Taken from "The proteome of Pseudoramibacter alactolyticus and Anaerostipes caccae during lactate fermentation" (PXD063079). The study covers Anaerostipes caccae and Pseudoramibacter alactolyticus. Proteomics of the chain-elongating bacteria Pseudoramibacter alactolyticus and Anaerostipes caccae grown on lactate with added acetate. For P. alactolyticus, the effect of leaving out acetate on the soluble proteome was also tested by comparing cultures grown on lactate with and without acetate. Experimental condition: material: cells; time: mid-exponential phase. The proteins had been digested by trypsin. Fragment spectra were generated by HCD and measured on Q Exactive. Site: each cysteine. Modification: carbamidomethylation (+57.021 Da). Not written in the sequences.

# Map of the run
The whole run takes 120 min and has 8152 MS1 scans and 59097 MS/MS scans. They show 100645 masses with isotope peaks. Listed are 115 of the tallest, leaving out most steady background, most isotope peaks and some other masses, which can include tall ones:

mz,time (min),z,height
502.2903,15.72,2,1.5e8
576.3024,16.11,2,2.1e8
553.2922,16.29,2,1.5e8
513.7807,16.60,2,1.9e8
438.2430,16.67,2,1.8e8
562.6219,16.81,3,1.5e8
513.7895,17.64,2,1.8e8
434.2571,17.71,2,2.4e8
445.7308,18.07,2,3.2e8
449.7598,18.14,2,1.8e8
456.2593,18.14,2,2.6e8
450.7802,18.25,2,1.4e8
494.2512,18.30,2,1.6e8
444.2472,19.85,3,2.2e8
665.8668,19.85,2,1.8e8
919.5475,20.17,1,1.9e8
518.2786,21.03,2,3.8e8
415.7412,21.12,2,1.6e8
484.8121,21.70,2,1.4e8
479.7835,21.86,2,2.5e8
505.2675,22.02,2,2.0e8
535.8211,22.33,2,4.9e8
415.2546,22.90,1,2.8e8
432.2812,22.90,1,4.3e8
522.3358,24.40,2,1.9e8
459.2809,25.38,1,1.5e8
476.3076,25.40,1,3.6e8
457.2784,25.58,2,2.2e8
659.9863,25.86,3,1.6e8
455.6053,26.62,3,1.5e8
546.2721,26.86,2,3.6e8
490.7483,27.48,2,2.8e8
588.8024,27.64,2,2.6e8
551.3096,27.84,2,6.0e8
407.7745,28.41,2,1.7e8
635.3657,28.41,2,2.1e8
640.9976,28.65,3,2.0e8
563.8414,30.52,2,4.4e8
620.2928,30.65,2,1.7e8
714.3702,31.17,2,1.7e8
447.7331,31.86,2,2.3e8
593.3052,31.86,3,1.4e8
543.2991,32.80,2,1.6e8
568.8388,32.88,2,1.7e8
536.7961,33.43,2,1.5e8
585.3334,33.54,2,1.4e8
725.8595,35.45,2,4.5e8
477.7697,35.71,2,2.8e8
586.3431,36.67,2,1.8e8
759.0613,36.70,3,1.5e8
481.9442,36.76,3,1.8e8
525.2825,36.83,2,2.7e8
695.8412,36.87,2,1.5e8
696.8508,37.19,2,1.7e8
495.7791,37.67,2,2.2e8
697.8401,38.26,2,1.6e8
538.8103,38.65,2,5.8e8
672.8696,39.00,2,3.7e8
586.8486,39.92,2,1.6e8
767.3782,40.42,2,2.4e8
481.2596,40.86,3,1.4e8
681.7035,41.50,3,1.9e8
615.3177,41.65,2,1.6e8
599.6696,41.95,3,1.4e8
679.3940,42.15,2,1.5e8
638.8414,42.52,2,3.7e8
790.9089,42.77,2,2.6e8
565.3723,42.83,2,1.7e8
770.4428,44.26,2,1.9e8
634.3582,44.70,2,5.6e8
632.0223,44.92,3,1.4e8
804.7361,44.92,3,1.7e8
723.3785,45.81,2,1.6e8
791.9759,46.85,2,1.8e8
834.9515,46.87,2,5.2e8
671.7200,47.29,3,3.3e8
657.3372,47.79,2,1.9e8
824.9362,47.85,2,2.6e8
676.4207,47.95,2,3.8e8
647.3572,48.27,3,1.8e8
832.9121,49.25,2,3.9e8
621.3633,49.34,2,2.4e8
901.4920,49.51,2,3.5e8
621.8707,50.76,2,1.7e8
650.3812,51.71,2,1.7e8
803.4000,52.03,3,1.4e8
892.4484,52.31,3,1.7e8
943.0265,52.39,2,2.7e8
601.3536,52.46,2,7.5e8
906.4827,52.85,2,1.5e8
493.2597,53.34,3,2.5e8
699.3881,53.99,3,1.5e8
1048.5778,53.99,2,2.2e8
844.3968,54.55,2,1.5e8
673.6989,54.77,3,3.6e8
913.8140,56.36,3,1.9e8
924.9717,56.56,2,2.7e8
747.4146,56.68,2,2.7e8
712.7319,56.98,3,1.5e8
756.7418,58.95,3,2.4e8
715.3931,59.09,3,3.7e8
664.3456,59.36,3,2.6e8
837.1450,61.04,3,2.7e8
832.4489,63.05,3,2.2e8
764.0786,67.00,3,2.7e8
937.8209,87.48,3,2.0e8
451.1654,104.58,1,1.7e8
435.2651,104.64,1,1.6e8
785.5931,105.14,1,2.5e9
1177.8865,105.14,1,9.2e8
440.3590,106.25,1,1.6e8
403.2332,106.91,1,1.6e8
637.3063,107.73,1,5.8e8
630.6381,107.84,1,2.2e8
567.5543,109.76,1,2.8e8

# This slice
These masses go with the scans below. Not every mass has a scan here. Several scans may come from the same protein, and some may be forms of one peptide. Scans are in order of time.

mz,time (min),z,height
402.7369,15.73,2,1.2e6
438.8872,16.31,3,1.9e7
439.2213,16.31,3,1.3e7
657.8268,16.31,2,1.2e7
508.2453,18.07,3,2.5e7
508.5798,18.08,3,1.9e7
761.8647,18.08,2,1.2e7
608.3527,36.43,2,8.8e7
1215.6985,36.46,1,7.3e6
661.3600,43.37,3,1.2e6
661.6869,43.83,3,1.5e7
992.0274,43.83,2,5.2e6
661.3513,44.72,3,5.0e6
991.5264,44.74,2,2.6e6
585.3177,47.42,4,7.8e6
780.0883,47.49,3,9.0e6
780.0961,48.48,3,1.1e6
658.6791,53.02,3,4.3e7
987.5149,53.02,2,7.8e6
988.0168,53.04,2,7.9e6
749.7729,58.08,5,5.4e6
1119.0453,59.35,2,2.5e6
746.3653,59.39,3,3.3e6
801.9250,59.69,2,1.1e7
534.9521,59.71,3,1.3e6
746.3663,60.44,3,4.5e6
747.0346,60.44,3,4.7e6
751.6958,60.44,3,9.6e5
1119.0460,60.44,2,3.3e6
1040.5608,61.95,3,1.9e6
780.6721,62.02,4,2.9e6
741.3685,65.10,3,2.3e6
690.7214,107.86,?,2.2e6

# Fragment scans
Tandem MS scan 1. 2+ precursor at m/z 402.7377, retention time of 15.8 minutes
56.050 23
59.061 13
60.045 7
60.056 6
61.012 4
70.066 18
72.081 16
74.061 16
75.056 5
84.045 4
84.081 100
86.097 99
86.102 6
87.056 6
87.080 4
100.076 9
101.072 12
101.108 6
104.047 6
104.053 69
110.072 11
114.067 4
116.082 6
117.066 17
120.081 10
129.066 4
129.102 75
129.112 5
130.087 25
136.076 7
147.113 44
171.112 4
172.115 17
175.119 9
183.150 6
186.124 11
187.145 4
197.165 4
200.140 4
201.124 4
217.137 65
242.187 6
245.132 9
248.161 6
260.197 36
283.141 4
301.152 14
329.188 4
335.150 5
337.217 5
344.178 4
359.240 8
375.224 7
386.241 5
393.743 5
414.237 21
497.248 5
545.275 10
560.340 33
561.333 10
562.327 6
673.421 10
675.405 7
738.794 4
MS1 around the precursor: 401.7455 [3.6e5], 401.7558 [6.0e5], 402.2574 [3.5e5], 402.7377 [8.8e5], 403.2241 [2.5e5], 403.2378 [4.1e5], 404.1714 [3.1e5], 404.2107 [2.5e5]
Matched peaks: {"imm(K-NH3)": 84.081, "imm(L/I)": 86.097, "y1-H2O": 129.102, "imm(M)": 104.053, "a2": 217.137, "y1": 147.113, "y2": 260.197, "y5": 560.340, "y1-NH3": 130.087, "LGKD internal": 414.237, "GKD internal": 301.152, "GK internal": 186.124, "y6": 673.421, "b5": 545.275, "b2": 245.132, "y3": 375.224, "imm(K)": 101.108, "y2-H2O": 242.187, "y6++": 337.217, "LG internal": 171.112}
Call: MLGKDIK
How sure: secure, 98%
From: Acetate kinase (ackA, B0M9X0, Anaerostipes caccae)

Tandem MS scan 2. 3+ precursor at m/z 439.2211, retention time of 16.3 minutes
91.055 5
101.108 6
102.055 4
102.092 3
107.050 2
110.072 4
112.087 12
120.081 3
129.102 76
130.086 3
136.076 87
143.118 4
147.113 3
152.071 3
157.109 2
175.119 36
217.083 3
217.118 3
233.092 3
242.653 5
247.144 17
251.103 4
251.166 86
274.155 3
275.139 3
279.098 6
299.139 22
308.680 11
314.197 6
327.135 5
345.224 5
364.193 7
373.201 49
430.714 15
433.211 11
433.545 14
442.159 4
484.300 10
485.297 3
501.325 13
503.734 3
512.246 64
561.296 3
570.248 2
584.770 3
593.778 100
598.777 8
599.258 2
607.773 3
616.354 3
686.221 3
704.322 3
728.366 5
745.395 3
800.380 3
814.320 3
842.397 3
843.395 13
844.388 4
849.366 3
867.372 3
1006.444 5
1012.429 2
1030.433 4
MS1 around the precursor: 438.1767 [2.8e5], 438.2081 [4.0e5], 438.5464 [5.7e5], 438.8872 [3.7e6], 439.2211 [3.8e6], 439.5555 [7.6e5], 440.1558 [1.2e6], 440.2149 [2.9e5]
Matched peaks: {"y9++": 593.778, "imm(Y)": 136.076, "y4++": 251.166, "y8++": 512.246, "y6++": 373.201, "y1": 175.119, "YY-CO internal": 299.139, "y7++": 430.714, "prec-NH3+++ isotope": 433.545, "y7-NH3": 843.395, "y4": 501.325, "imm(R-NH3)": 112.087, "y5++": 308.680, "prec-NH3+++": 433.211, "y4-NH3": 484.300, "y6-H2O++": 364.193, "y2-NH3": 314.197, "a1": 101.108, "YD internal": 279.098, "y6-NH3": 728.366, "YY internal": 327.135, "y4-NH3++": 242.653, "YYD internal": 442.159, "YD-CO internal": 251.103, "imm(E)": 102.055, "b2-H2O": 274.155, "b2-NH3": 275.139, "y9-H2O++": 584.770, "y5": 616.354, "y8-NH3++": 503.734, "b6": 814.320, "y6": 745.395, "y1-H2O": 157.109}
Call: KYYDEDGIRR selected as M+1
How sure: secure, 99%
From: Acetate kinase (ackA, B0M9X0, Anaerostipes caccae)

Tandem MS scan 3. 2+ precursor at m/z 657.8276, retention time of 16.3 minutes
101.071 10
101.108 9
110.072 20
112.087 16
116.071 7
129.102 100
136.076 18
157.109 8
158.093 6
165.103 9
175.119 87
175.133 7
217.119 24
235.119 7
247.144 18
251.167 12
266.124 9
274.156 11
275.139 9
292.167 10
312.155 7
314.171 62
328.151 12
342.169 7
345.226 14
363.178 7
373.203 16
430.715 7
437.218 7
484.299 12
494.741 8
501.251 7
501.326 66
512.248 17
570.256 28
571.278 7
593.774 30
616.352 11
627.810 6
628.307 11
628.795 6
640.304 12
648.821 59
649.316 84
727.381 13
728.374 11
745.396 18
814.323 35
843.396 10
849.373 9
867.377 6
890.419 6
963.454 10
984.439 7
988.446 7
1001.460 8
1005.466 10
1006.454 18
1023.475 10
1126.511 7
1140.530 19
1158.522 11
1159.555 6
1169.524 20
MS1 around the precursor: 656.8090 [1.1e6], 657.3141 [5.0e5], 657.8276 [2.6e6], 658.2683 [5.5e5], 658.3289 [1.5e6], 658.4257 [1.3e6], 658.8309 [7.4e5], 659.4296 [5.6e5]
Matched peaks: {"y1": 175.119, "prec-NH3++": 649.316, "y4": 501.326, "prec-H2O++": 648.821, "b6": 814.323, "y9++": 593.774, "b4": 570.256, "y9-NH3": 1169.524, "b9": 1140.530, "imm(Y)": 136.076, "y6": 745.396, "y8-NH3": 1006.454, "y8++": 512.248, "imm(R-NH3)": 112.087, "y6++": 373.203, "y6-H2O": 727.381, "y4-NH3": 484.299, "y5": 616.352, "b2-H2O": 274.156, "y6-NH3": 728.374, "y7-NH3": 843.396, "b2": 292.167, "y8": 1023.475, "y8-H2O": 1005.466, "b2-NH3": 275.139, "a1": 101.108, "y1-H2O": 157.109, "b3-H2O": 437.218, "y7++": 430.715, "b8": 984.439, "y1-NH3": 158.093}
Call: KYYDEDGIRR
How sure: secure, 99%
From: Acetate kinase (ackA, B0M9X0, Anaerostipes caccae)

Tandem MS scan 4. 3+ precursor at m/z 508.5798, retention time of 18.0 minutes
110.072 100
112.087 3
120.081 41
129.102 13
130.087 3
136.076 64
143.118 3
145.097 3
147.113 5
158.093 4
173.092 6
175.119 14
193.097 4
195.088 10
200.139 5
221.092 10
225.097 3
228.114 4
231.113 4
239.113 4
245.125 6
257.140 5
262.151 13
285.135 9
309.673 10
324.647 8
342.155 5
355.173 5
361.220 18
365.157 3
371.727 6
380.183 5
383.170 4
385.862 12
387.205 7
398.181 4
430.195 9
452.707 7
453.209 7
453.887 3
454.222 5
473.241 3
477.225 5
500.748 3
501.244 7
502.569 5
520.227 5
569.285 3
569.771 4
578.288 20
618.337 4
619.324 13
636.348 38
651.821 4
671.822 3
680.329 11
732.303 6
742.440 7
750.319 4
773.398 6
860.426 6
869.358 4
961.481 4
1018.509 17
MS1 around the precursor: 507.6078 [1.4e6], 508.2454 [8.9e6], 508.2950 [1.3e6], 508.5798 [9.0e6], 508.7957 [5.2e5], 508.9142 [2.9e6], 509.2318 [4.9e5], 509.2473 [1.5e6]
Matched peaks: {"imm(H)": 110.072, "imm(Y)": 136.076, "imm(F)": 120.081, "y5": 636.348, "y10++": 578.288, "y3": 361.220, "y9": 1018.509, "y1": 175.119, "y2": 262.151, "y5-NH3": 619.324, "y10+++": 385.862, "y12++": 680.329, "b2": 221.092, "y5-H2O++": 309.673, "HG internal": 195.088, "FH internal": 285.135, "y9-NH3++": 501.244, "y6++": 387.205, "y2-NH3": 245.125, "y6": 773.398, "b7-H2O": 732.303, "y7": 860.426, "FH-CO internal": 257.140, "GFH internal": 342.155, "prec-NH3+++": 502.569, "y12+++ isotope": 454.222, "y5-H2O": 618.337, "a2": 193.097, "y10-NH3++": 569.771, "y8": 961.481, "b7": 750.319, "y1-NH3": 158.093, "b8-H2O": 869.358, "y11++": 651.821, "SH internal": 225.097, "y10-H2O++": 569.285, "imm(R-NH3)": 112.087, "y9-H2O++": 500.748, "y12+++": 453.887, "y12-NH3++": 671.822}
Call: YGFHGTSHQFVSR selected as M+1
How sure: secure, 99%
From: Acetate kinase (ackA, B0M9X0, Anaerostipes caccae)

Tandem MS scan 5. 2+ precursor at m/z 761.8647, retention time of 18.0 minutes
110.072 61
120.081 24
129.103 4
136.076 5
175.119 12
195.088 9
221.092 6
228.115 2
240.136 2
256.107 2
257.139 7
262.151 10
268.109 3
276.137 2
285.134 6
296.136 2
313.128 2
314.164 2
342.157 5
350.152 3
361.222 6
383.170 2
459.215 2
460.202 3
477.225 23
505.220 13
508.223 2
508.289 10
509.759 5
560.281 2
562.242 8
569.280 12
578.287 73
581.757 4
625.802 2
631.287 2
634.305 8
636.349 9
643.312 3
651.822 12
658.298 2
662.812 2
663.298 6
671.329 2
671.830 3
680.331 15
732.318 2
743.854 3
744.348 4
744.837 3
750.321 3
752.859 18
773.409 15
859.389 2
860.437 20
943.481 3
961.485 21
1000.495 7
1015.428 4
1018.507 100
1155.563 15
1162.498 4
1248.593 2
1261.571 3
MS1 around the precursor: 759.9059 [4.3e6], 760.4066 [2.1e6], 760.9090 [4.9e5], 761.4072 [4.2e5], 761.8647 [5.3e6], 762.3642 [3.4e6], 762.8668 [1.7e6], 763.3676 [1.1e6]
Matched peaks: {"y9": 1018.507, "y10++": 578.287, "imm(H)": 110.072, "imm(F)": 120.081, "a4": 477.225, "y8": 961.485, "y7": 860.437, "prec-H2O++": 752.859, "y6": 773.409, "y12++": 680.331, "y10": 1155.563, "b4": 505.220, "y11++": 651.822, "y1": 175.119, "y10-H2O++": 569.280, "y2": 262.151, "y4": 508.289, "HG internal": 195.088, "y5": 636.349, "b5": 562.242, "y9-H2O": 1000.495, "FH-CO internal": 257.139, "b2": 221.092, "y3": 361.222, "FH internal": 285.134, "y9++": 509.759, "imm(Y)": 136.076, "GFH internal": 342.157, "b10": 1162.498, "b10++": 581.757, "b3-H2O": 350.152, "b11": 1261.571, "y12-H2O++ isotope": 671.830, "y8-H2O": 943.481, "y11-NH3++": 643.312, "b7": 750.321, "HGT internal": 296.136, "b9++": 508.223, "b11++": 631.287, "HGTS internal": 383.170, "QF internal": 276.137, "y12-H2O++": 671.329}
Call: YGFHGTSHQFVSR
How sure: secure, 99%
From: Acetate kinase (ackA, B0M9X0, Anaerostipes caccae)

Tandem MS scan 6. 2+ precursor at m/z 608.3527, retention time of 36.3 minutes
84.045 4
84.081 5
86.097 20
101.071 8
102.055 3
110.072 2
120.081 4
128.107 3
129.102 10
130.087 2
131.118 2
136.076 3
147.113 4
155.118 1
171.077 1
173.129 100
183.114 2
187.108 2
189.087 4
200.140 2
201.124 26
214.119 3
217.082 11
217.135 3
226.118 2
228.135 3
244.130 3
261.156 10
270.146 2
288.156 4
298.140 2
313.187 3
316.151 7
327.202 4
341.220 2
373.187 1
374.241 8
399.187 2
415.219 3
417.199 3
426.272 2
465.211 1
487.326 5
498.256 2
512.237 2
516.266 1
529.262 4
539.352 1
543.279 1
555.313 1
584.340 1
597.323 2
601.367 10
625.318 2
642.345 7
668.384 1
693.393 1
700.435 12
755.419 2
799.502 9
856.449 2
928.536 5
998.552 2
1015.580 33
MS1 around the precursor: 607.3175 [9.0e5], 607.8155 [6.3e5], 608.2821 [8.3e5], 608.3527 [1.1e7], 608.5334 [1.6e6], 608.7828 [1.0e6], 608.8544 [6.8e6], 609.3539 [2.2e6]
Matched peaks: {"a2": 173.129, "y9": 1015.580, "b2": 201.124, "imm(L/I)": 86.097, "y6": 700.435, "SE internal": 217.082, "y1-H2O": 129.102, "y5": 601.367, "y2": 261.156, "y7": 799.502, "y3": 374.241, "VSE internal": 316.151, "imm(K-NH3)": 84.081, "y4": 487.326, "y1": 147.113, "SE-CO internal": 189.087, "VNI internal": 327.202, "imm(E-H2O)": 84.045, "b3": 288.156, "VN internal": 214.119, "VVN internal": 313.187, "imm(E)": 102.055, "NI internal": 228.135, "b4": 417.199, "VSEV internal": 415.219, "y2-NH3": 244.130, "b4-H2O": 399.187, "b2-H2O": 183.114, "NI-CO internal": 200.140, "y1-NH3": 130.087, "VSE-H2O internal": 298.140, "VVNI internal": 426.272, "b6-H2O": 597.323, "b3-H2O": 270.146, "b5-H2O": 498.256, "NIL internal": 341.220, "y9-NH3": 998.552, "VS internal": 187.108, "y5-NH3": 584.340, "b5": 516.266}
Call: TVSEVVNILNK
How sure: secure, 99%
From: Acetate kinase (ackA, B0M9X0, Anaerostipes caccae)

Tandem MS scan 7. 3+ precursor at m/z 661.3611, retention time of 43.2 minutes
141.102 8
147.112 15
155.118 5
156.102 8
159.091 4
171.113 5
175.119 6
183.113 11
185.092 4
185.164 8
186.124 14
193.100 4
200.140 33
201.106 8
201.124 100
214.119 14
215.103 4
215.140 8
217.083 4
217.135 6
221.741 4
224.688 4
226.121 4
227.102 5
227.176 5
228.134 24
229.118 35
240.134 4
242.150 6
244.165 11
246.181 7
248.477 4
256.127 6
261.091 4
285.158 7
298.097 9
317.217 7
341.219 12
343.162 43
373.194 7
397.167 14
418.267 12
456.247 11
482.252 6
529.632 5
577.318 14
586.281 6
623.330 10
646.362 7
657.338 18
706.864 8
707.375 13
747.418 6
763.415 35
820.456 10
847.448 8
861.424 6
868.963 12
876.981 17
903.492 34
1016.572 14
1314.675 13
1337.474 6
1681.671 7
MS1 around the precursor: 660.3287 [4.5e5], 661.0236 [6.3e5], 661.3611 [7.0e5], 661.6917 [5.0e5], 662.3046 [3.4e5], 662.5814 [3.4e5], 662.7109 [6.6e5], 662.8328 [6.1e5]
Matched peaks: {"a2": 201.124, "b3": 343.162, "y15++": 763.415, "b2": 229.118, "y10": 903.492, "IN-CO internal": 200.140, "IN internal": 228.134, "y13++": 657.338, "y17++": 876.981, "y1": 147.112, "y11": 1016.572, "y12++": 577.318, "VCH internal": 397.167, "INI internal": 341.219, "y4": 418.267, "b4": 456.247, "CH internal": 298.097, "y14++": 706.864, "y3": 317.217, "y2": 246.181, "LGN internal": 285.158, "IVC internal": 373.194, "LG internal": 171.113, "II internal": 227.176}
Call: DINIIVCHLGNGASVTAVK selected as M+1
How sure: secure, 99%
From: Acetate kinase (ackA, B0M9X0, Anaerostipes caccae)

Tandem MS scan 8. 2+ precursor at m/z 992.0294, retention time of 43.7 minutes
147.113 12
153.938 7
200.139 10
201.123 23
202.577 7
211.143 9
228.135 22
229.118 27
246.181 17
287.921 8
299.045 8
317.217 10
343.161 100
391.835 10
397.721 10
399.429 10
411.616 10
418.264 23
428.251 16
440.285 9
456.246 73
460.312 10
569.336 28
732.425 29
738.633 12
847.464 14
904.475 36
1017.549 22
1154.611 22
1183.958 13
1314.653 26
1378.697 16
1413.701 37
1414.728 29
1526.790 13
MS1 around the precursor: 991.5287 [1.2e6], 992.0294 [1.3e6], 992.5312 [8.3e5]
Matched peaks: {"b3": 343.161, "b4": 456.246, "y14": 1413.701, "y10": 904.475, "y8": 732.425, "b5": 569.336, "b2": 229.118, "y13": 1314.653, "y4": 418.264, "a2": 201.123, "IN internal": 228.135, "y11": 1017.549, "y12": 1154.611, "y2": 246.181, "b13": 1378.697, "a4": 428.251, "y9": 847.464, "y15": 1526.790, "y1": 147.113, "IN-CO internal": 200.139, "y3": 317.217, "NIIV internal": 440.285}
Call: DINIIVCHLGN[+0.9840]GASVTAVK selected as M+1
How sure: probable, 90%
From: Acetate kinase (ackA, B0M9X0, Anaerostipes caccae)

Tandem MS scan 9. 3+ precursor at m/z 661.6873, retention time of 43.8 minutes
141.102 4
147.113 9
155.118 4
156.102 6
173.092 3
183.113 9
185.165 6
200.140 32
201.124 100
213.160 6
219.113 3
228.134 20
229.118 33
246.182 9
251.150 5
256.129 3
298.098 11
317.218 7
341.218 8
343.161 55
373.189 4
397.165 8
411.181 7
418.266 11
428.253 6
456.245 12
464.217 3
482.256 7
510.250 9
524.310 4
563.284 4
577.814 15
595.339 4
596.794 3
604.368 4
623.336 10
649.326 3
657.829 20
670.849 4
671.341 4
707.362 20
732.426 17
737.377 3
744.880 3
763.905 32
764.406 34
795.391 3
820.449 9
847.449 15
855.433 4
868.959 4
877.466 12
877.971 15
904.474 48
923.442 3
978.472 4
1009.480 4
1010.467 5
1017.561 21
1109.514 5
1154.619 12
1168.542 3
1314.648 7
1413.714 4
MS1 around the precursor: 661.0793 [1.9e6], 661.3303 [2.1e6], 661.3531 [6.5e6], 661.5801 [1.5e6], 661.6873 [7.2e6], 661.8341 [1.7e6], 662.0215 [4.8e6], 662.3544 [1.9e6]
Matched peaks: {"a2": 201.124, "b3": 343.161, "y10": 904.474, "y15++ isotope": 764.406, "b2": 229.118, "IN-CO internal": 200.140, "y15++": 763.905, "y11": 1017.561, "IN internal": 228.134, "y13++": 657.829, "y14++": 707.362, "y8": 732.426, "y12++": 577.814, "y17++ isotope": 877.971, "y9": 847.449, "y17++": 877.466, "b4": 456.245, "y12": 1154.619, "CH internal": 298.098, "y4": 418.266, "y2": 246.182, "IVCH internal": 510.250, "y16++": 820.449, "y1": 147.113, "INI internal": 341.218, "VCH internal": 397.165, "y13": 1314.648, "CHL internal": 411.181, "y3": 317.218, "IV-CO internal": 185.165, "IV internal": 213.160, "a4": 428.253, "HL internal": 251.150, "y6": 604.368, "IVC internal": 373.189, "y14": 1413.714, "y17-NH3++": 868.959, "TA internal": 173.092}
Call: DINIIVCHLGN[+0.9840]GASVTAVK selected as M+1
How sure: probable, 90%
From: Acetate kinase (ackA, B0M9X0, Anaerostipes caccae)

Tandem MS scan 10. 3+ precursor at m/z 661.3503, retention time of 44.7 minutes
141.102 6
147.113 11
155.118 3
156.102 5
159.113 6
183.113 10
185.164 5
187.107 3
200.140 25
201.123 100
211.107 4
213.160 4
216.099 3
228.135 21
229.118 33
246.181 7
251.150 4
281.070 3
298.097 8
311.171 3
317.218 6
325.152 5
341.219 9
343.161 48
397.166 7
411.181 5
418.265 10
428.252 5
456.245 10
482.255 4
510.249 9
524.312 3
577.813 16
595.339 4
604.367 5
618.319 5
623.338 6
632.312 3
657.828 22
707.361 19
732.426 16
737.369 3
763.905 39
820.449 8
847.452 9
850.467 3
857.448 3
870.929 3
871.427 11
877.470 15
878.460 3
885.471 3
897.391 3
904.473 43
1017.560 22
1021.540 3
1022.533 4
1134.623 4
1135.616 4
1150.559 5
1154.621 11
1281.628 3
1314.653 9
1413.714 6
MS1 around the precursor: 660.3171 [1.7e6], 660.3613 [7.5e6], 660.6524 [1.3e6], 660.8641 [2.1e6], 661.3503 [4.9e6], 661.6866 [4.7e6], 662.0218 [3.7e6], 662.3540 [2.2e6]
Matched peaks: {"a2": 201.123, "b3": 343.161, "y10": 904.473, "y15++": 763.905, "b2": 229.118, "IN-CO internal": 200.140, "y11": 1017.560, "y13++": 657.828, "IN internal": 228.135, "y14++": 707.361, "y12++": 577.813, "y8": 732.426, "y17++": 877.470, "y1": 147.113, "y12": 1154.621, "b4": 456.245, "y4": 418.265, "y13": 1314.653, "INI internal": 341.219, "y9": 847.452, "IVCH internal": 510.249, "y16++": 820.449, "CH internal": 298.097, "VCH internal": 397.166, "y2": 246.181, "y3++": 159.113, "y3": 317.218, "y14": 1413.714, "CHL internal": 411.181, "a4": 428.252, "IV-CO internal": 185.164, "y6": 604.367, "b3-H2O": 325.152, "b2-H2O": 211.107, "IV internal": 213.160, "HL internal": 251.150, "SV internal": 187.107, "GAS internal": 216.099}
Call: DINIIVCHLGN[+0.9840]GASVTAVK
How sure: secure, 99%
From: Acetate kinase (ackA, B0M9X0, Anaerostipes caccae)

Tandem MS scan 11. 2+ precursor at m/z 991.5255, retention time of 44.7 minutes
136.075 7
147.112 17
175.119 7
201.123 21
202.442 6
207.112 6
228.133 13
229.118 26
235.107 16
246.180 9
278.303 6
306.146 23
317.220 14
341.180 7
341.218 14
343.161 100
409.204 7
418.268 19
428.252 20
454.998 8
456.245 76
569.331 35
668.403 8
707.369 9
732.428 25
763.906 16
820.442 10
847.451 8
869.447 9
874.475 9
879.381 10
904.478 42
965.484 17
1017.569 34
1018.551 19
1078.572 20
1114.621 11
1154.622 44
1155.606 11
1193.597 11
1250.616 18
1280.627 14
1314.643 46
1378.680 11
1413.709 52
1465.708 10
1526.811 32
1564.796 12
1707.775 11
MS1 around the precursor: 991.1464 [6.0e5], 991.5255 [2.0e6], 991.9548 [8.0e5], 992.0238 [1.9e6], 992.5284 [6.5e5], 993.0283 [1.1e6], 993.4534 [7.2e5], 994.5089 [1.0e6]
Same neutral mass as scan 10, at another charge and at about the same time. Shared peaks include that scan's y10, y11, y12, y13, y14, y14++, y15++ and y16++.
Matched peaks: {"b3": 343.161, "b4": 456.245, "y14": 1413.709, "y13": 1314.643, "y12": 1154.622, "y10": 904.478, "b5": 569.331, "y11": 1017.569, "y15": 1526.811, "b2": 229.118, "y8": 732.428, "a2": 201.123, "b9": 1078.572, "a4": 428.252, "y4": 418.268, "b11": 1250.616, "y1": 147.112, "b8": 965.484, "y15++": 763.906, "INI internal": 341.218, "y3": 317.220, "IN internal": 228.133, "b15": 1564.796, "b13": 1378.680, "y16++": 820.442, "b14": 1465.708, "y14++": 707.369, "y2": 246.180, "b6": 668.403, "y9": 847.451}
Call: DINIIVCHLGN[+0.9840]GASVTAVK
How sure: secure, 99%
From: Acetate kinase (ackA, B0M9X0, Anaerostipes caccae)

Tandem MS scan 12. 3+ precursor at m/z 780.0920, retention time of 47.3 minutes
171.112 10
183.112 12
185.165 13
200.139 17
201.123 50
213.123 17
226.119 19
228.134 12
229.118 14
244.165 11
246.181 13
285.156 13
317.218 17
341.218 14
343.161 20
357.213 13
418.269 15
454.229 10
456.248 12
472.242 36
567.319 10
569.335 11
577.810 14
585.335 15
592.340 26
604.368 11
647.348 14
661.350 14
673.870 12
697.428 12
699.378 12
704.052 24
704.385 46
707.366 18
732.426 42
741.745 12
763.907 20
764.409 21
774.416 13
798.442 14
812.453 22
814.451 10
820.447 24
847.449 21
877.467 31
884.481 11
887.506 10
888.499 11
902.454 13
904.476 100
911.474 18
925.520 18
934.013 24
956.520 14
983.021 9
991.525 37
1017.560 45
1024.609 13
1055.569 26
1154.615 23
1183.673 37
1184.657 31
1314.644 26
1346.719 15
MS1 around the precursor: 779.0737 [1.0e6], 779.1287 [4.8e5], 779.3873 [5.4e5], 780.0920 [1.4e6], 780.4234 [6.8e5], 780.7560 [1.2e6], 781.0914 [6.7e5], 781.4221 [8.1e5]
Relative to scan 11, this peptide measures about 356.22 Da heavier. Shared peaks include scan 11's y9, y10, y11, y12, y13, y14++, y15++ and y16++. Moved by the same mass: scan 11's b3 to 699.378 (b6 here), b4 to 812.453 (b7 here), b6 to 1024.609 (b9 here).
Matched peaks: {"y10": 904.476, "a2": 201.123, "y20+++ isotope": 704.385, "y11": 1017.560, "y8": 732.426, "y19++": 991.525, "b4": 472.242, "y17++": 877.467, "y13": 1314.644, "y20++": 1055.569, "y16++": 820.447, "y18++": 934.013, "y20+++": 704.052, "y12": 1154.615, "b7": 812.453, "y9": 847.449, "y15++ isotope": 764.409, "DIN internal": 343.161, "y15++": 763.907, "b17++": 911.474, "y14++": 707.366, "y3": 317.218, "IN-CO internal": 200.139, "b5": 585.335, "y4": 418.269, "b2": 229.118, "y12++": 577.810, "INI internal": 341.218, "b11++": 661.350, "b9": 1024.609, "y2": 246.181, "prec-NH3+++": 774.416, "b3": 357.213, "b17-H2O++": 902.454, "DINI internal": 456.248, "b6": 699.378, "IN internal": 228.134, "y21+++": 741.745, "y6": 604.368, "b4-H2O": 454.229, "b5-H2O": 567.319, "LG internal": 171.112, "y19-NH3++": 983.021}
Call: DIKDINIIVCHLGN[+0.9840]GASVTAVK
How sure: secure, 99%
From: Acetate kinase (ackA, B0M9X0, Anaerostipes caccae)

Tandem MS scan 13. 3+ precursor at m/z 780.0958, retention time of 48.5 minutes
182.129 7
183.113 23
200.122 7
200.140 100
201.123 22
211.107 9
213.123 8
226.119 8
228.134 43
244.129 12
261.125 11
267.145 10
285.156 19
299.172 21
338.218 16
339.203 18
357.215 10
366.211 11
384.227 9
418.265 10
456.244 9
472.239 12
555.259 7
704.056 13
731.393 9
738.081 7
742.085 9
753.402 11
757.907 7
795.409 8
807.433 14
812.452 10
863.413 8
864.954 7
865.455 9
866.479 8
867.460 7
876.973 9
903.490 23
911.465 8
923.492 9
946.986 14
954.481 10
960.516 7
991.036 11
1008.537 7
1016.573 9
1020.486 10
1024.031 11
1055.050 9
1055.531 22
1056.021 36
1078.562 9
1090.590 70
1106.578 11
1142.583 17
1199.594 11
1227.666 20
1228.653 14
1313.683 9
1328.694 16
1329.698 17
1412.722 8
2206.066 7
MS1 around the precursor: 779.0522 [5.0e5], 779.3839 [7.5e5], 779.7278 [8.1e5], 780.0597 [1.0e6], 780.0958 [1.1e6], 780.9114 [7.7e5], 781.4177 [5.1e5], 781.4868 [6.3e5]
Matched peaks: {"y10": 903.490, "a2": 201.123, "b3-H2O": 339.203, "b4": 472.239, "y19++": 991.036, "b3": 357.215, "y4": 418.265, "b7": 812.452, "y11": 1016.573, "b2-H2O": 211.107, "y13": 1313.683, "y17++": 876.973, "b7-NH3": 795.409, "y14": 1412.722, "b18++": 960.516, "b16++": 867.460}
Call: DIKDINIIVCHLGNGASVTAVK selected as M+1
How sure: probable, 85%
From: Acetate kinase (ackA, B0M9X0, Anaerostipes caccae)

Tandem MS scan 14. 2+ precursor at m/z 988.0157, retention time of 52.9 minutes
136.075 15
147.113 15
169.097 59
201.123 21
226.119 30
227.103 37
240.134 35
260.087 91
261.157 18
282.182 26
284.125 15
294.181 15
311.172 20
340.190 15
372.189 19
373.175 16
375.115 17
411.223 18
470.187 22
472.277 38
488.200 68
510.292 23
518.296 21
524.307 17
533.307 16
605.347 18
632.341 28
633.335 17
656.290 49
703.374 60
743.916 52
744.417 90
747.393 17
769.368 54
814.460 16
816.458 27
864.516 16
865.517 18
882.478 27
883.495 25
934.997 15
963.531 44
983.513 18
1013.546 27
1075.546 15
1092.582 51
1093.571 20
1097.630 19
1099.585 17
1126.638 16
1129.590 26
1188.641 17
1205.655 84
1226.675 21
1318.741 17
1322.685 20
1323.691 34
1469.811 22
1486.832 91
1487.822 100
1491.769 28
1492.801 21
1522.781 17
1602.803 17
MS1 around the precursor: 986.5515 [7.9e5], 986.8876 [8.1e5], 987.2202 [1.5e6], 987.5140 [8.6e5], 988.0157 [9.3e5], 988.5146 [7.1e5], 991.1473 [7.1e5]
Matched peaks: {"b3": 260.087, "y13": 1486.832, "y13++ isotope": 744.417, "y10": 1205.655, "b5": 488.200, "y6": 703.374, "PA internal": 169.097, "b8": 769.368, "y13++": 743.916, "y9": 1092.582, "b7": 656.290, "y8": 963.531, "y5": 632.341, "y7": 816.458, "PAI internal": 282.182, "b5-H2O": 470.187, "y13-NH3": 1469.811, "y4": 518.296, "y3-H2O": 372.189, "y2": 261.157, "PAILE internal": 524.307, "y10-NH3": 1188.641, "y11": 1318.741, "b4": 373.175, "DPA internal": 284.125, "y9-NH3": 1075.546, "y17-H2O++": 934.997, "y1": 147.113}
Call: SGDLDPAILEFIANKENK selected as M+1
How sure: secure, 99%
From: Acetate kinase (ackA, B0M9X0, Anaerostipes caccae)

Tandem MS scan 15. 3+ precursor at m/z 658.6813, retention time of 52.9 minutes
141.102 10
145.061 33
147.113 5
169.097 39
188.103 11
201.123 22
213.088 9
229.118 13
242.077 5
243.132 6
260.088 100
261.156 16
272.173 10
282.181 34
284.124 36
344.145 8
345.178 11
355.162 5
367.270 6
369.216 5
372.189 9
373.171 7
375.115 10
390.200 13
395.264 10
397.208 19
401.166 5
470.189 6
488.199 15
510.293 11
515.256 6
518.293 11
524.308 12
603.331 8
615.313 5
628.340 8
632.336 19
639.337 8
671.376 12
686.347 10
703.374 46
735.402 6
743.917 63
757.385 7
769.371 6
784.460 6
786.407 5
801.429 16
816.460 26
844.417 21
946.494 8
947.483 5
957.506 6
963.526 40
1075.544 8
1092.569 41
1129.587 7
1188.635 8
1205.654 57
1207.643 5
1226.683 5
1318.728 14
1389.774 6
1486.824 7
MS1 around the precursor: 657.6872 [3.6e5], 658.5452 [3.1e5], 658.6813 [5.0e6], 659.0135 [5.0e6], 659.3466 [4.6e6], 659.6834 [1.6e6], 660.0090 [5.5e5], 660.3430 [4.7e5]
Matched peaks: {"b3": 260.088, "y13++": 743.917, "y10": 1205.654, "y6": 703.374, "y9": 1092.569, "y8": 963.526, "PA internal": 169.097, "DPA internal": 284.124, "PAI internal": 282.181, "b2": 145.061, "y7": 816.460, "DL-CO internal": 201.123, "LDPA internal": 397.208, "y5": 632.336, "y2": 261.156, "y14++": 801.429, "b5": 488.199, "y11": 1318.728, "y3": 390.200, "DL internal": 229.118, "PAILE internal": 524.308, "PAILEF internal": 671.376, "y4": 518.293, "a4": 345.178, "PA-CO internal": 141.102, "PAIL internal": 395.264, "y6-NH3": 686.347, "y3-H2O": 372.189, "DP internal": 213.088, "y8-NH3": 946.494, "y10-NH3": 1188.635, "y9-NH3": 1075.544, "DLD internal": 344.145, "y10++": 603.331, "b4": 373.171, "y13": 1486.824, "b8": 769.371, "LE internal": 243.132, "y13-NH3++": 735.402, "b5-H2O": 470.189, "y12": 1389.774, "b4-H2O": 355.162, "y5-NH3": 615.313, "GDLD internal": 401.166, "y1": 147.113, "b3-H2O": 242.077}
Call: SGDLDPAILEFIANKENK
How sure: secure, 99%
From: Acetate kinase (ackA, B0M9X0, Anaerostipes caccae)

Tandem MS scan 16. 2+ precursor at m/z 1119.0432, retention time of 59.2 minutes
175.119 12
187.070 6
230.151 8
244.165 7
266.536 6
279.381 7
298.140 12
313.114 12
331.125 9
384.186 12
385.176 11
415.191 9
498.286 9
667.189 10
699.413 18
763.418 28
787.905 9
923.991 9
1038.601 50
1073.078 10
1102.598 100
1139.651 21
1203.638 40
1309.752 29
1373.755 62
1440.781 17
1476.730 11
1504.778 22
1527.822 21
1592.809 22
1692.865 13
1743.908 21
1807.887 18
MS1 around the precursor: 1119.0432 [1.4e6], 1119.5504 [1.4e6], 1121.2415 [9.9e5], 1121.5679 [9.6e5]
Matched peaks: {"y10": 1102.598, "y13": 1373.755, "y10-CH4SO": 1038.601, "y11": 1203.638, "y13-CH4SO": 1309.752, "y7": 763.418, "y14": 1504.778, "y15-CH4SO": 1527.822, "y7-CH4SO": 699.413, "y17": 1807.887, "y14-CH4SO": 1440.781, "y16": 1692.865, "b4-H2O": 313.114, "y1": 175.119, "y15-NH3++": 787.905, "b4": 331.125, "GE internal": 187.070}
Call: GGESVDTSMGLTPLEGLIM[+15.9949]GTR
How sure: probable, 90%
From: Acetate kinase (ackA, B0M9X0, Anaerostipes caccae)

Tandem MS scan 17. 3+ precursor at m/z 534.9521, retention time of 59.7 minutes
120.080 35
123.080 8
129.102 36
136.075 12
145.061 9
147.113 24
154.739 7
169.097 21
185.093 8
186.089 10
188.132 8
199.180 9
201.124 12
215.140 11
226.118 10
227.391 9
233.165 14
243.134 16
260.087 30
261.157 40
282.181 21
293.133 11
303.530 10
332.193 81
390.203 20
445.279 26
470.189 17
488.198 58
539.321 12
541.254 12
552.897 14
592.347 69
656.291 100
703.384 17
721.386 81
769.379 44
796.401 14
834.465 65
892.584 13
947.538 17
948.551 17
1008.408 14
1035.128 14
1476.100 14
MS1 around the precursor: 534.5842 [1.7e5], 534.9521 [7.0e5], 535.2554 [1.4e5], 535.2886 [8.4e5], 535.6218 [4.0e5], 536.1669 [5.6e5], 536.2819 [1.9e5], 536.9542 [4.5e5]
Relative to scan 15, this peptide measures about 371.19 Da lighter. Shared peaks include scan 15's b2, b3, b5, b8, y1 and y2. Moved by the same mass: scan 15's y6 to 332.193 (y3 here), y7 to 445.279 (y4 here), y8 to 592.347 (y5 here), y9 to 721.386 (y6 here), y10 to 834.465 (y7 here).
Matched peaks: {"b7": 656.291, "y6": 721.386, "y3": 332.193, "y5": 592.347, "y7": 834.465, "b5": 488.198, "b8": 769.379, "y2": 261.157, "y1-H2O": 129.102, "imm(F)": 120.080, "b3": 260.087, "y4": 445.279, "y1": 147.113, "PAI internal": 282.181, "PA internal": 169.097, "LEF internal": 390.203, "b5-H2O": 470.189, "y8": 947.538, "y6-H2O": 703.384, "LE internal": 243.134, "LE-CO internal": 215.140, "AN internal": 186.089, "b2": 145.061}
Call: SGDLDPAILEFIANK
How sure: secure, 99%
From: Acetate kinase (ackA, B0M9X0, Anaerostipes caccae)

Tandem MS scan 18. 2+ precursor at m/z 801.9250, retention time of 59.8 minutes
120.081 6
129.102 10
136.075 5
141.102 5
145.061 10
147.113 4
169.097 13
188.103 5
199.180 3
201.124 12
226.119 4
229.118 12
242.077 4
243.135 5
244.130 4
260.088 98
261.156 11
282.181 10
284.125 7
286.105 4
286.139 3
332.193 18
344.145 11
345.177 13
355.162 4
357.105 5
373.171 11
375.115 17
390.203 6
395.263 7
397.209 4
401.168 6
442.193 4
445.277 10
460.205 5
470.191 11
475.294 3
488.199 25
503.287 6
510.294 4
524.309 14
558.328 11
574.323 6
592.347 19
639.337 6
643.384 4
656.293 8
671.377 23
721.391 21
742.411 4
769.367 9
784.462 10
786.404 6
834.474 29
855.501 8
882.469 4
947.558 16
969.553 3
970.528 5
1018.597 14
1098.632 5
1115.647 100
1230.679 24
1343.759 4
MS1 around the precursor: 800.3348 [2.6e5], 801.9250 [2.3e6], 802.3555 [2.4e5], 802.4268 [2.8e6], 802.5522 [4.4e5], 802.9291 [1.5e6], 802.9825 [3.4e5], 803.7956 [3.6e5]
Same neutral mass as scan 17, at another charge and at about the same time. The peaks in common include scan 17's y1, y2, y3, y4, y5, y6, y7 and y8.
Matched peaks: {"y10": 1115.647, "b3": 260.088, "y7": 834.474, "b5": 488.199, "y11": 1230.679, "PAILEF internal": 671.377, "y6": 721.391, "y5": 592.347, "y3": 332.193, "y8": 947.558, "PAILE internal": 524.309, "y9": 1018.597, "a4": 345.177, "PA internal": 169.097, "DL internal": 229.118, "DL-CO internal": 201.124, "y10++": 558.328, "b5-H2O": 470.191, "b4": 373.171, "y2": 261.156, "DLD internal": 344.145, "y1-H2O": 129.102, "y4": 445.277, "PAI internal": 282.181, "b2": 145.061, "b8": 769.367, "b7": 656.293, "PAIL internal": 395.263, "DPA internal": 284.125, "GDLD internal": 401.168, "LEF internal": 390.203, "imm(F)": 120.081, "ILEF internal": 503.287, "PA-CO internal": 141.102, "LE internal": 243.135, "a5": 460.205, "y1": 147.113, "y2-NH3": 244.130, "y12": 1343.759, "LDPA internal": 397.209, "b4-H2O": 355.162, "b3-H2O": 242.077, "GDL internal": 286.139}
Call: SGDLDPAILEFIANK
How sure: secure, 99%
From: Acetate kinase (ackA, B0M9X0, Anaerostipes caccae)

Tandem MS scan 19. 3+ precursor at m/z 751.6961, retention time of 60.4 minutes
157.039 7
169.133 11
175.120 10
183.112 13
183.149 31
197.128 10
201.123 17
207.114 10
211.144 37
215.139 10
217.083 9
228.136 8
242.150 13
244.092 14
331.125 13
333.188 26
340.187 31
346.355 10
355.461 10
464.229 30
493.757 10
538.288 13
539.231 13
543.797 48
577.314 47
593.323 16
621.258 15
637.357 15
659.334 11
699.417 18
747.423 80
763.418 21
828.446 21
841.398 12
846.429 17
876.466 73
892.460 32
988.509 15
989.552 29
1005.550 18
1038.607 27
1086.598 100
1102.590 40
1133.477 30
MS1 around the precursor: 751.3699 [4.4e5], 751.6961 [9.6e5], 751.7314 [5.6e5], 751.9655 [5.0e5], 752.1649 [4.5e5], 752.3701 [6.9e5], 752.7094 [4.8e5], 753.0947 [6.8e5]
Relative to scan 16, this peptide measures about 15.99 Da heavier. Shared peaks include that scan's b4, y1 and y10.
Matched peaks: {"y7": 747.423, "y8": 876.466, "y5": 577.314, "y10": 1102.590, "y4": 464.229, "b12-H2O": 1133.477, "y9": 989.552, "y3": 333.188, "y16-NH3++": 846.429, "y11-H2O++": 593.323, "b3": 244.092, "b4": 331.125, "LT-H2O internal": 197.128, "y1": 175.120, "LT internal": 215.139, "ES internal": 217.083}
Call: GGESVDTSM[+15.9949]GLTP[+15.9949]LEGLIMGTR
How sure: probable, 85%
From: Acetate kinase (ackA, B0M9X0, Anaerostipes caccae)

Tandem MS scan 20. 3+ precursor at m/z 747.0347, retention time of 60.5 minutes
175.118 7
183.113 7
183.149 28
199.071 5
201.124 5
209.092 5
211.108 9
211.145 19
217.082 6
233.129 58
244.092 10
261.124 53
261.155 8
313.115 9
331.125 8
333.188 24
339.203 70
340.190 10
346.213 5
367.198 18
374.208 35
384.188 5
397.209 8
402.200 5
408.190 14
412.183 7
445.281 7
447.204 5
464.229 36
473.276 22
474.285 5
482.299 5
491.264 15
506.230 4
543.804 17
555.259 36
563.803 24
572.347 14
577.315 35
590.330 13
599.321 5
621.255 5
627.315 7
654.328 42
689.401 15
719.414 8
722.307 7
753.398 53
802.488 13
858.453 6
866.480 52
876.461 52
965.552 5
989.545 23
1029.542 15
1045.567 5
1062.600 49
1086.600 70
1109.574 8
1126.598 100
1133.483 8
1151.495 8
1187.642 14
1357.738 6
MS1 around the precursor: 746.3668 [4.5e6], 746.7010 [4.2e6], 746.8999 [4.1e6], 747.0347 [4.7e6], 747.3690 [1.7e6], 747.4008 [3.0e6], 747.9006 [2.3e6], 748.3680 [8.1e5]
Matched peaks: {"y10": 1086.600, "y8": 876.461, "y4": 464.229, "y5": 577.315, "y7++": 374.208, "y3": 333.188, "y9": 989.545, "y10++": 543.804, "y11": 1187.642, "b3": 244.092, "PLE internal": 340.190, "b4-H2O": 313.115, "PLEG internal": 397.209, "b4": 331.125, "b12-H2O": 1133.483, "b12": 1151.495, "b5-H2O": 412.183, "y1": 175.118, "y13": 1357.738, "y8-H2O": 858.453, "y4-NH3": 447.204}
Call: GGESVDTSM[+15.9949]GLTPLEGLIMGTR selected as M+2
How sure: secure, 99%
From: Acetate kinase (ackA, B0M9X0, Anaerostipes caccae)

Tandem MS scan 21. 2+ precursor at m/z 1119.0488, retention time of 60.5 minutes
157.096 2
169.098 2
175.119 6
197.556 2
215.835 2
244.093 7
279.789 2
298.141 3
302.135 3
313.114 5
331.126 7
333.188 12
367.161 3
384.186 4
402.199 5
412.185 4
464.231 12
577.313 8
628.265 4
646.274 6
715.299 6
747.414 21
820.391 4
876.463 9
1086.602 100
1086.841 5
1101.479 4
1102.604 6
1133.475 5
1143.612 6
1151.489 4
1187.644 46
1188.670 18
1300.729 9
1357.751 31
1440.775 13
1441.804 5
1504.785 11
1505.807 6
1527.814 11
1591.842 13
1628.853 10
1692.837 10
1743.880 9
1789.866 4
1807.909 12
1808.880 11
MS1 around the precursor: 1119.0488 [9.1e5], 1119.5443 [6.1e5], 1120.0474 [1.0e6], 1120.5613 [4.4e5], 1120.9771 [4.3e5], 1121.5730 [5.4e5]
The same precursor as scan 16. A modification may sit on another residue here, which would move the fragments between the two sites. Recurring here: scan 16's b4, y1, y14 and y17.
Matched peaks: {"y10": 1086.602, "y11": 1187.644, "y13": 1357.751, "y7": 747.414, "y17": 1807.909, "y3": 333.188, "y4": 464.231, "y15-CH4SO": 1527.814, "y14": 1504.785, "y8": 876.463, "y12": 1300.729, "y5": 577.313, "b3": 244.093, "b4": 331.126, "y1": 175.119, "b7": 646.274, "b8-H2O": 715.299, "b12-H2O": 1133.475, "b4-H2O": 313.114, "b5-H2O": 412.185, "b7-H2O": 628.265, "y17-H2O": 1789.866, "b12": 1151.489, "SVD internal": 302.135}
Call: GGESVDTSM[+15.9949]GLTPLEGLIMGTR
How sure: secure, 99%
From: Acetate kinase (ackA, B0M9X0, Anaerostipes caccae)

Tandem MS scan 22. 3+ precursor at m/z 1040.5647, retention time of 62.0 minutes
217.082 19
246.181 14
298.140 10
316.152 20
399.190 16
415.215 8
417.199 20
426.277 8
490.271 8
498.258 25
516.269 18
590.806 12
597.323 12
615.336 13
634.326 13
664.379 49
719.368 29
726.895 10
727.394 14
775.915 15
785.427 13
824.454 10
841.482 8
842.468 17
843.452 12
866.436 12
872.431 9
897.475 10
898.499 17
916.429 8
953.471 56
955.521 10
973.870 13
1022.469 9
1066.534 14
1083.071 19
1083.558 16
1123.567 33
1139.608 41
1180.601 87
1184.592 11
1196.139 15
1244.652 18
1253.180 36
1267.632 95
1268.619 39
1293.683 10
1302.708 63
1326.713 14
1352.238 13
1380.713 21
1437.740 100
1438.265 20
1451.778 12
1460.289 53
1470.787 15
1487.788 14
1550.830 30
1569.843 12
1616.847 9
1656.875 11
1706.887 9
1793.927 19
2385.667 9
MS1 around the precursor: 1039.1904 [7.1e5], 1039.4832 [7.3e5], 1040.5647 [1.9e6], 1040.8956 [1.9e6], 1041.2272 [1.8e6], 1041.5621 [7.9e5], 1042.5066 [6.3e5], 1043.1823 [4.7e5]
Matched peaks: {"y14": 1437.740, "y12": 1267.632, "y11": 1180.601, "y25++": 1302.708, "y8": 953.471, "y28++": 1460.289, "y5": 664.379, "y22++": 1139.608, "y24++": 1253.180, "y10": 1123.567, "y15": 1550.830, "y14++": 719.368, "b5-H2O": 498.258, "y13": 1380.713, "VSE internal": 316.152, "b4": 417.199, "y21++": 1083.071, "y18": 1793.927, "SE internal": 217.082, "b5": 516.269, "y24-NH3++": 1244.652, "b8": 842.468, "b4-H2O": 399.190, "y23++": 1196.139, "b14": 1470.787, "y15++": 775.915, "b12": 1326.713, "b14-NH3++": 727.394, "y9": 1066.534, "y2": 246.181, "y26++": 1352.238, "b15++": 785.427, "b6": 615.336, "y12++": 634.326, "b6-H2O": 597.323, "y28-NH3++": 1451.778, "y7": 866.436, "y11++": 590.806, "b15": 1569.843, "b26-NH3++": 1293.683, "VSE-H2O internal": 298.140, "b8-H2O": 824.454, "b14-H2O++": 726.895, "y18++": 897.475, "y17": 1706.887}
Call: TVSEVVNILNKESGVLGLSGGISSDFRDVK
How sure: secure, 99%
From: Acetate kinase (ackA, B0M9X0, Anaerostipes caccae)

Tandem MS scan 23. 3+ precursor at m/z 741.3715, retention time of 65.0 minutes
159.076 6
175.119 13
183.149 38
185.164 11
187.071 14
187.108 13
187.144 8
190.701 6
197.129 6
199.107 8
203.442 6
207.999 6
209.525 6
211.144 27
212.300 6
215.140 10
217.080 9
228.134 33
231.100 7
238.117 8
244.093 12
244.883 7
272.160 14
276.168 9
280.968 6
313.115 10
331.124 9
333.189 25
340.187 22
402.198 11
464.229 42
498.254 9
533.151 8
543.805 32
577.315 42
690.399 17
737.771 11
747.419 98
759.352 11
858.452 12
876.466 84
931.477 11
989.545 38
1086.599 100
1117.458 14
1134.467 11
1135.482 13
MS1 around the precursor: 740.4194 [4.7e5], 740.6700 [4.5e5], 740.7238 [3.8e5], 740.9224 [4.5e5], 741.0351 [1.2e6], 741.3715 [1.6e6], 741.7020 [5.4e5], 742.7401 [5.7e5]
Matched peaks: {"y10": 1086.599, "y7": 747.419, "y8": 876.466, "y5": 577.315, "y4": 464.229, "y9": 989.545, "PL-CO internal": 183.149, "y10++": 543.805, "PL internal": 211.144, "y3": 333.189, "PLE internal": 340.187, "y6": 690.399, "GLT internal": 272.160, "GE internal": 187.071, "SV internal": 187.108, "y1": 175.119, "b3": 244.093, "y8-H2O": 858.452, "LT internal": 215.140, "b4-H2O": 313.115, "ES internal": 217.080, "y2": 276.168, "b4": 331.124, "LT-CO internal": 187.144, "TP internal": 199.107, "LT-H2O internal": 197.129, "GT internal": 159.076}
Call: GGESVDTSMGLTPLEGLIMGTR selected as M+1
How sure: secure, 99%
From: Acetate kinase (ackA, B0M9X0, Anaerostipes caccae)

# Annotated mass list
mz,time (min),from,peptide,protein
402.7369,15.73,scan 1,MLGKDIK,ackA
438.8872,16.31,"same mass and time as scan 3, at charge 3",KYYDEDGIRR,ackA
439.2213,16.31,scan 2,KYYDEDGIRR selected as M+1,ackA
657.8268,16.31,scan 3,KYYDEDGIRR,ackA
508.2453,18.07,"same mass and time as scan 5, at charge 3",YGFHGTSHQFVSR,ackA
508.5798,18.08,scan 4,YGFHGTSHQFVSR selected as M+1,ackA
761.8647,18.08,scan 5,YGFHGTSHQFVSR,ackA
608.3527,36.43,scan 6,TVSEVVNILNK,ackA
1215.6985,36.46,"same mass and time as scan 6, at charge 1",TVSEVVNILNK,ackA
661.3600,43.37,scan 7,DINIIVCHLGNGASVTAVK selected as M+1,ackA
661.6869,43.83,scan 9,DINIIVCHLGN[+0.9840]GASVTAVK selected as M+1,ackA
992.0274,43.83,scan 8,DINIIVCHLGN[+0.9840]GASVTAVK selected as M+1,ackA
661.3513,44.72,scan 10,DINIIVCHLGN[+0.9840]GASVTAVK,ackA
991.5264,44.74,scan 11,DINIIVCHLGN[+0.9840]GASVTAVK,ackA
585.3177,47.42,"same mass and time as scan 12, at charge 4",DIKDINIIVCHLGN[+0.9840]GASVTAVK,ackA
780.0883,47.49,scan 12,DIKDINIIVCHLGN[+0.9840]GASVTAVK,ackA
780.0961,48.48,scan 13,DIKDINIIVCHLGNGASVTAVK selected as M+1,ackA
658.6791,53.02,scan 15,SGDLDPAILEFIANKENK,ackA
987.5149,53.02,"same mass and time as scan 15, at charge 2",SGDLDPAILEFIANKENK,ackA
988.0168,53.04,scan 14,SGDLDPAILEFIANKENK selected as M+1,ackA
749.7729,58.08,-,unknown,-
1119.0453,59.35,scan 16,GGESVDTSMGLTPLEGLIM[+15.9949]GTR,ackA
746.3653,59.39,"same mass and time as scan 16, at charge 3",GGESVDTSMGLTPLEGLIM[+15.9949]GTR,ackA
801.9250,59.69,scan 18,SGDLDPAILEFIANK,ackA
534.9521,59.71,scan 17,SGDLDPAILEFIANK,ackA
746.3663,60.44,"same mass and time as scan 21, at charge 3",GGESVDTSM[+15.9949]GLTPLEGLIMGTR,ackA
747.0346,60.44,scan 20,GGESVDTSM[+15.9949]GLTPLEGLIMGTR selected as M+2,ackA
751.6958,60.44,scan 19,GGESVDTSM[+15.9949]GLTP[+15.9949]LEGLIMGTR,ackA
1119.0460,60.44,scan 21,GGESVDTSM[+15.9949]GLTPLEGLIMGTR,ackA
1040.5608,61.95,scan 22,TVSEVVNILNKESGVLGLSGGISSDFRDVK,ackA
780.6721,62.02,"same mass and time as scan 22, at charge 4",TVSEVVNILNKESGVLGLSGGISSDFRDVK,ackA
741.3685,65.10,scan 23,GGESVDTSMGLTPLEGLIMGTR selected as M+1,ackA
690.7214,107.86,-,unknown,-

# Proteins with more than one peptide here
- Scans 1, 2, 3, 4, 5, 6, 7, 8, 9, 10, 11, 12, 13, 14, 15, 16, 17, 18, 19, 20, 21, 22 and 23: 10 peptides of Acetate kinase (ackA, B0M9X0, Anaerostipes caccae). These scans cover residues 168-190 and 195-290 of its 399 residues.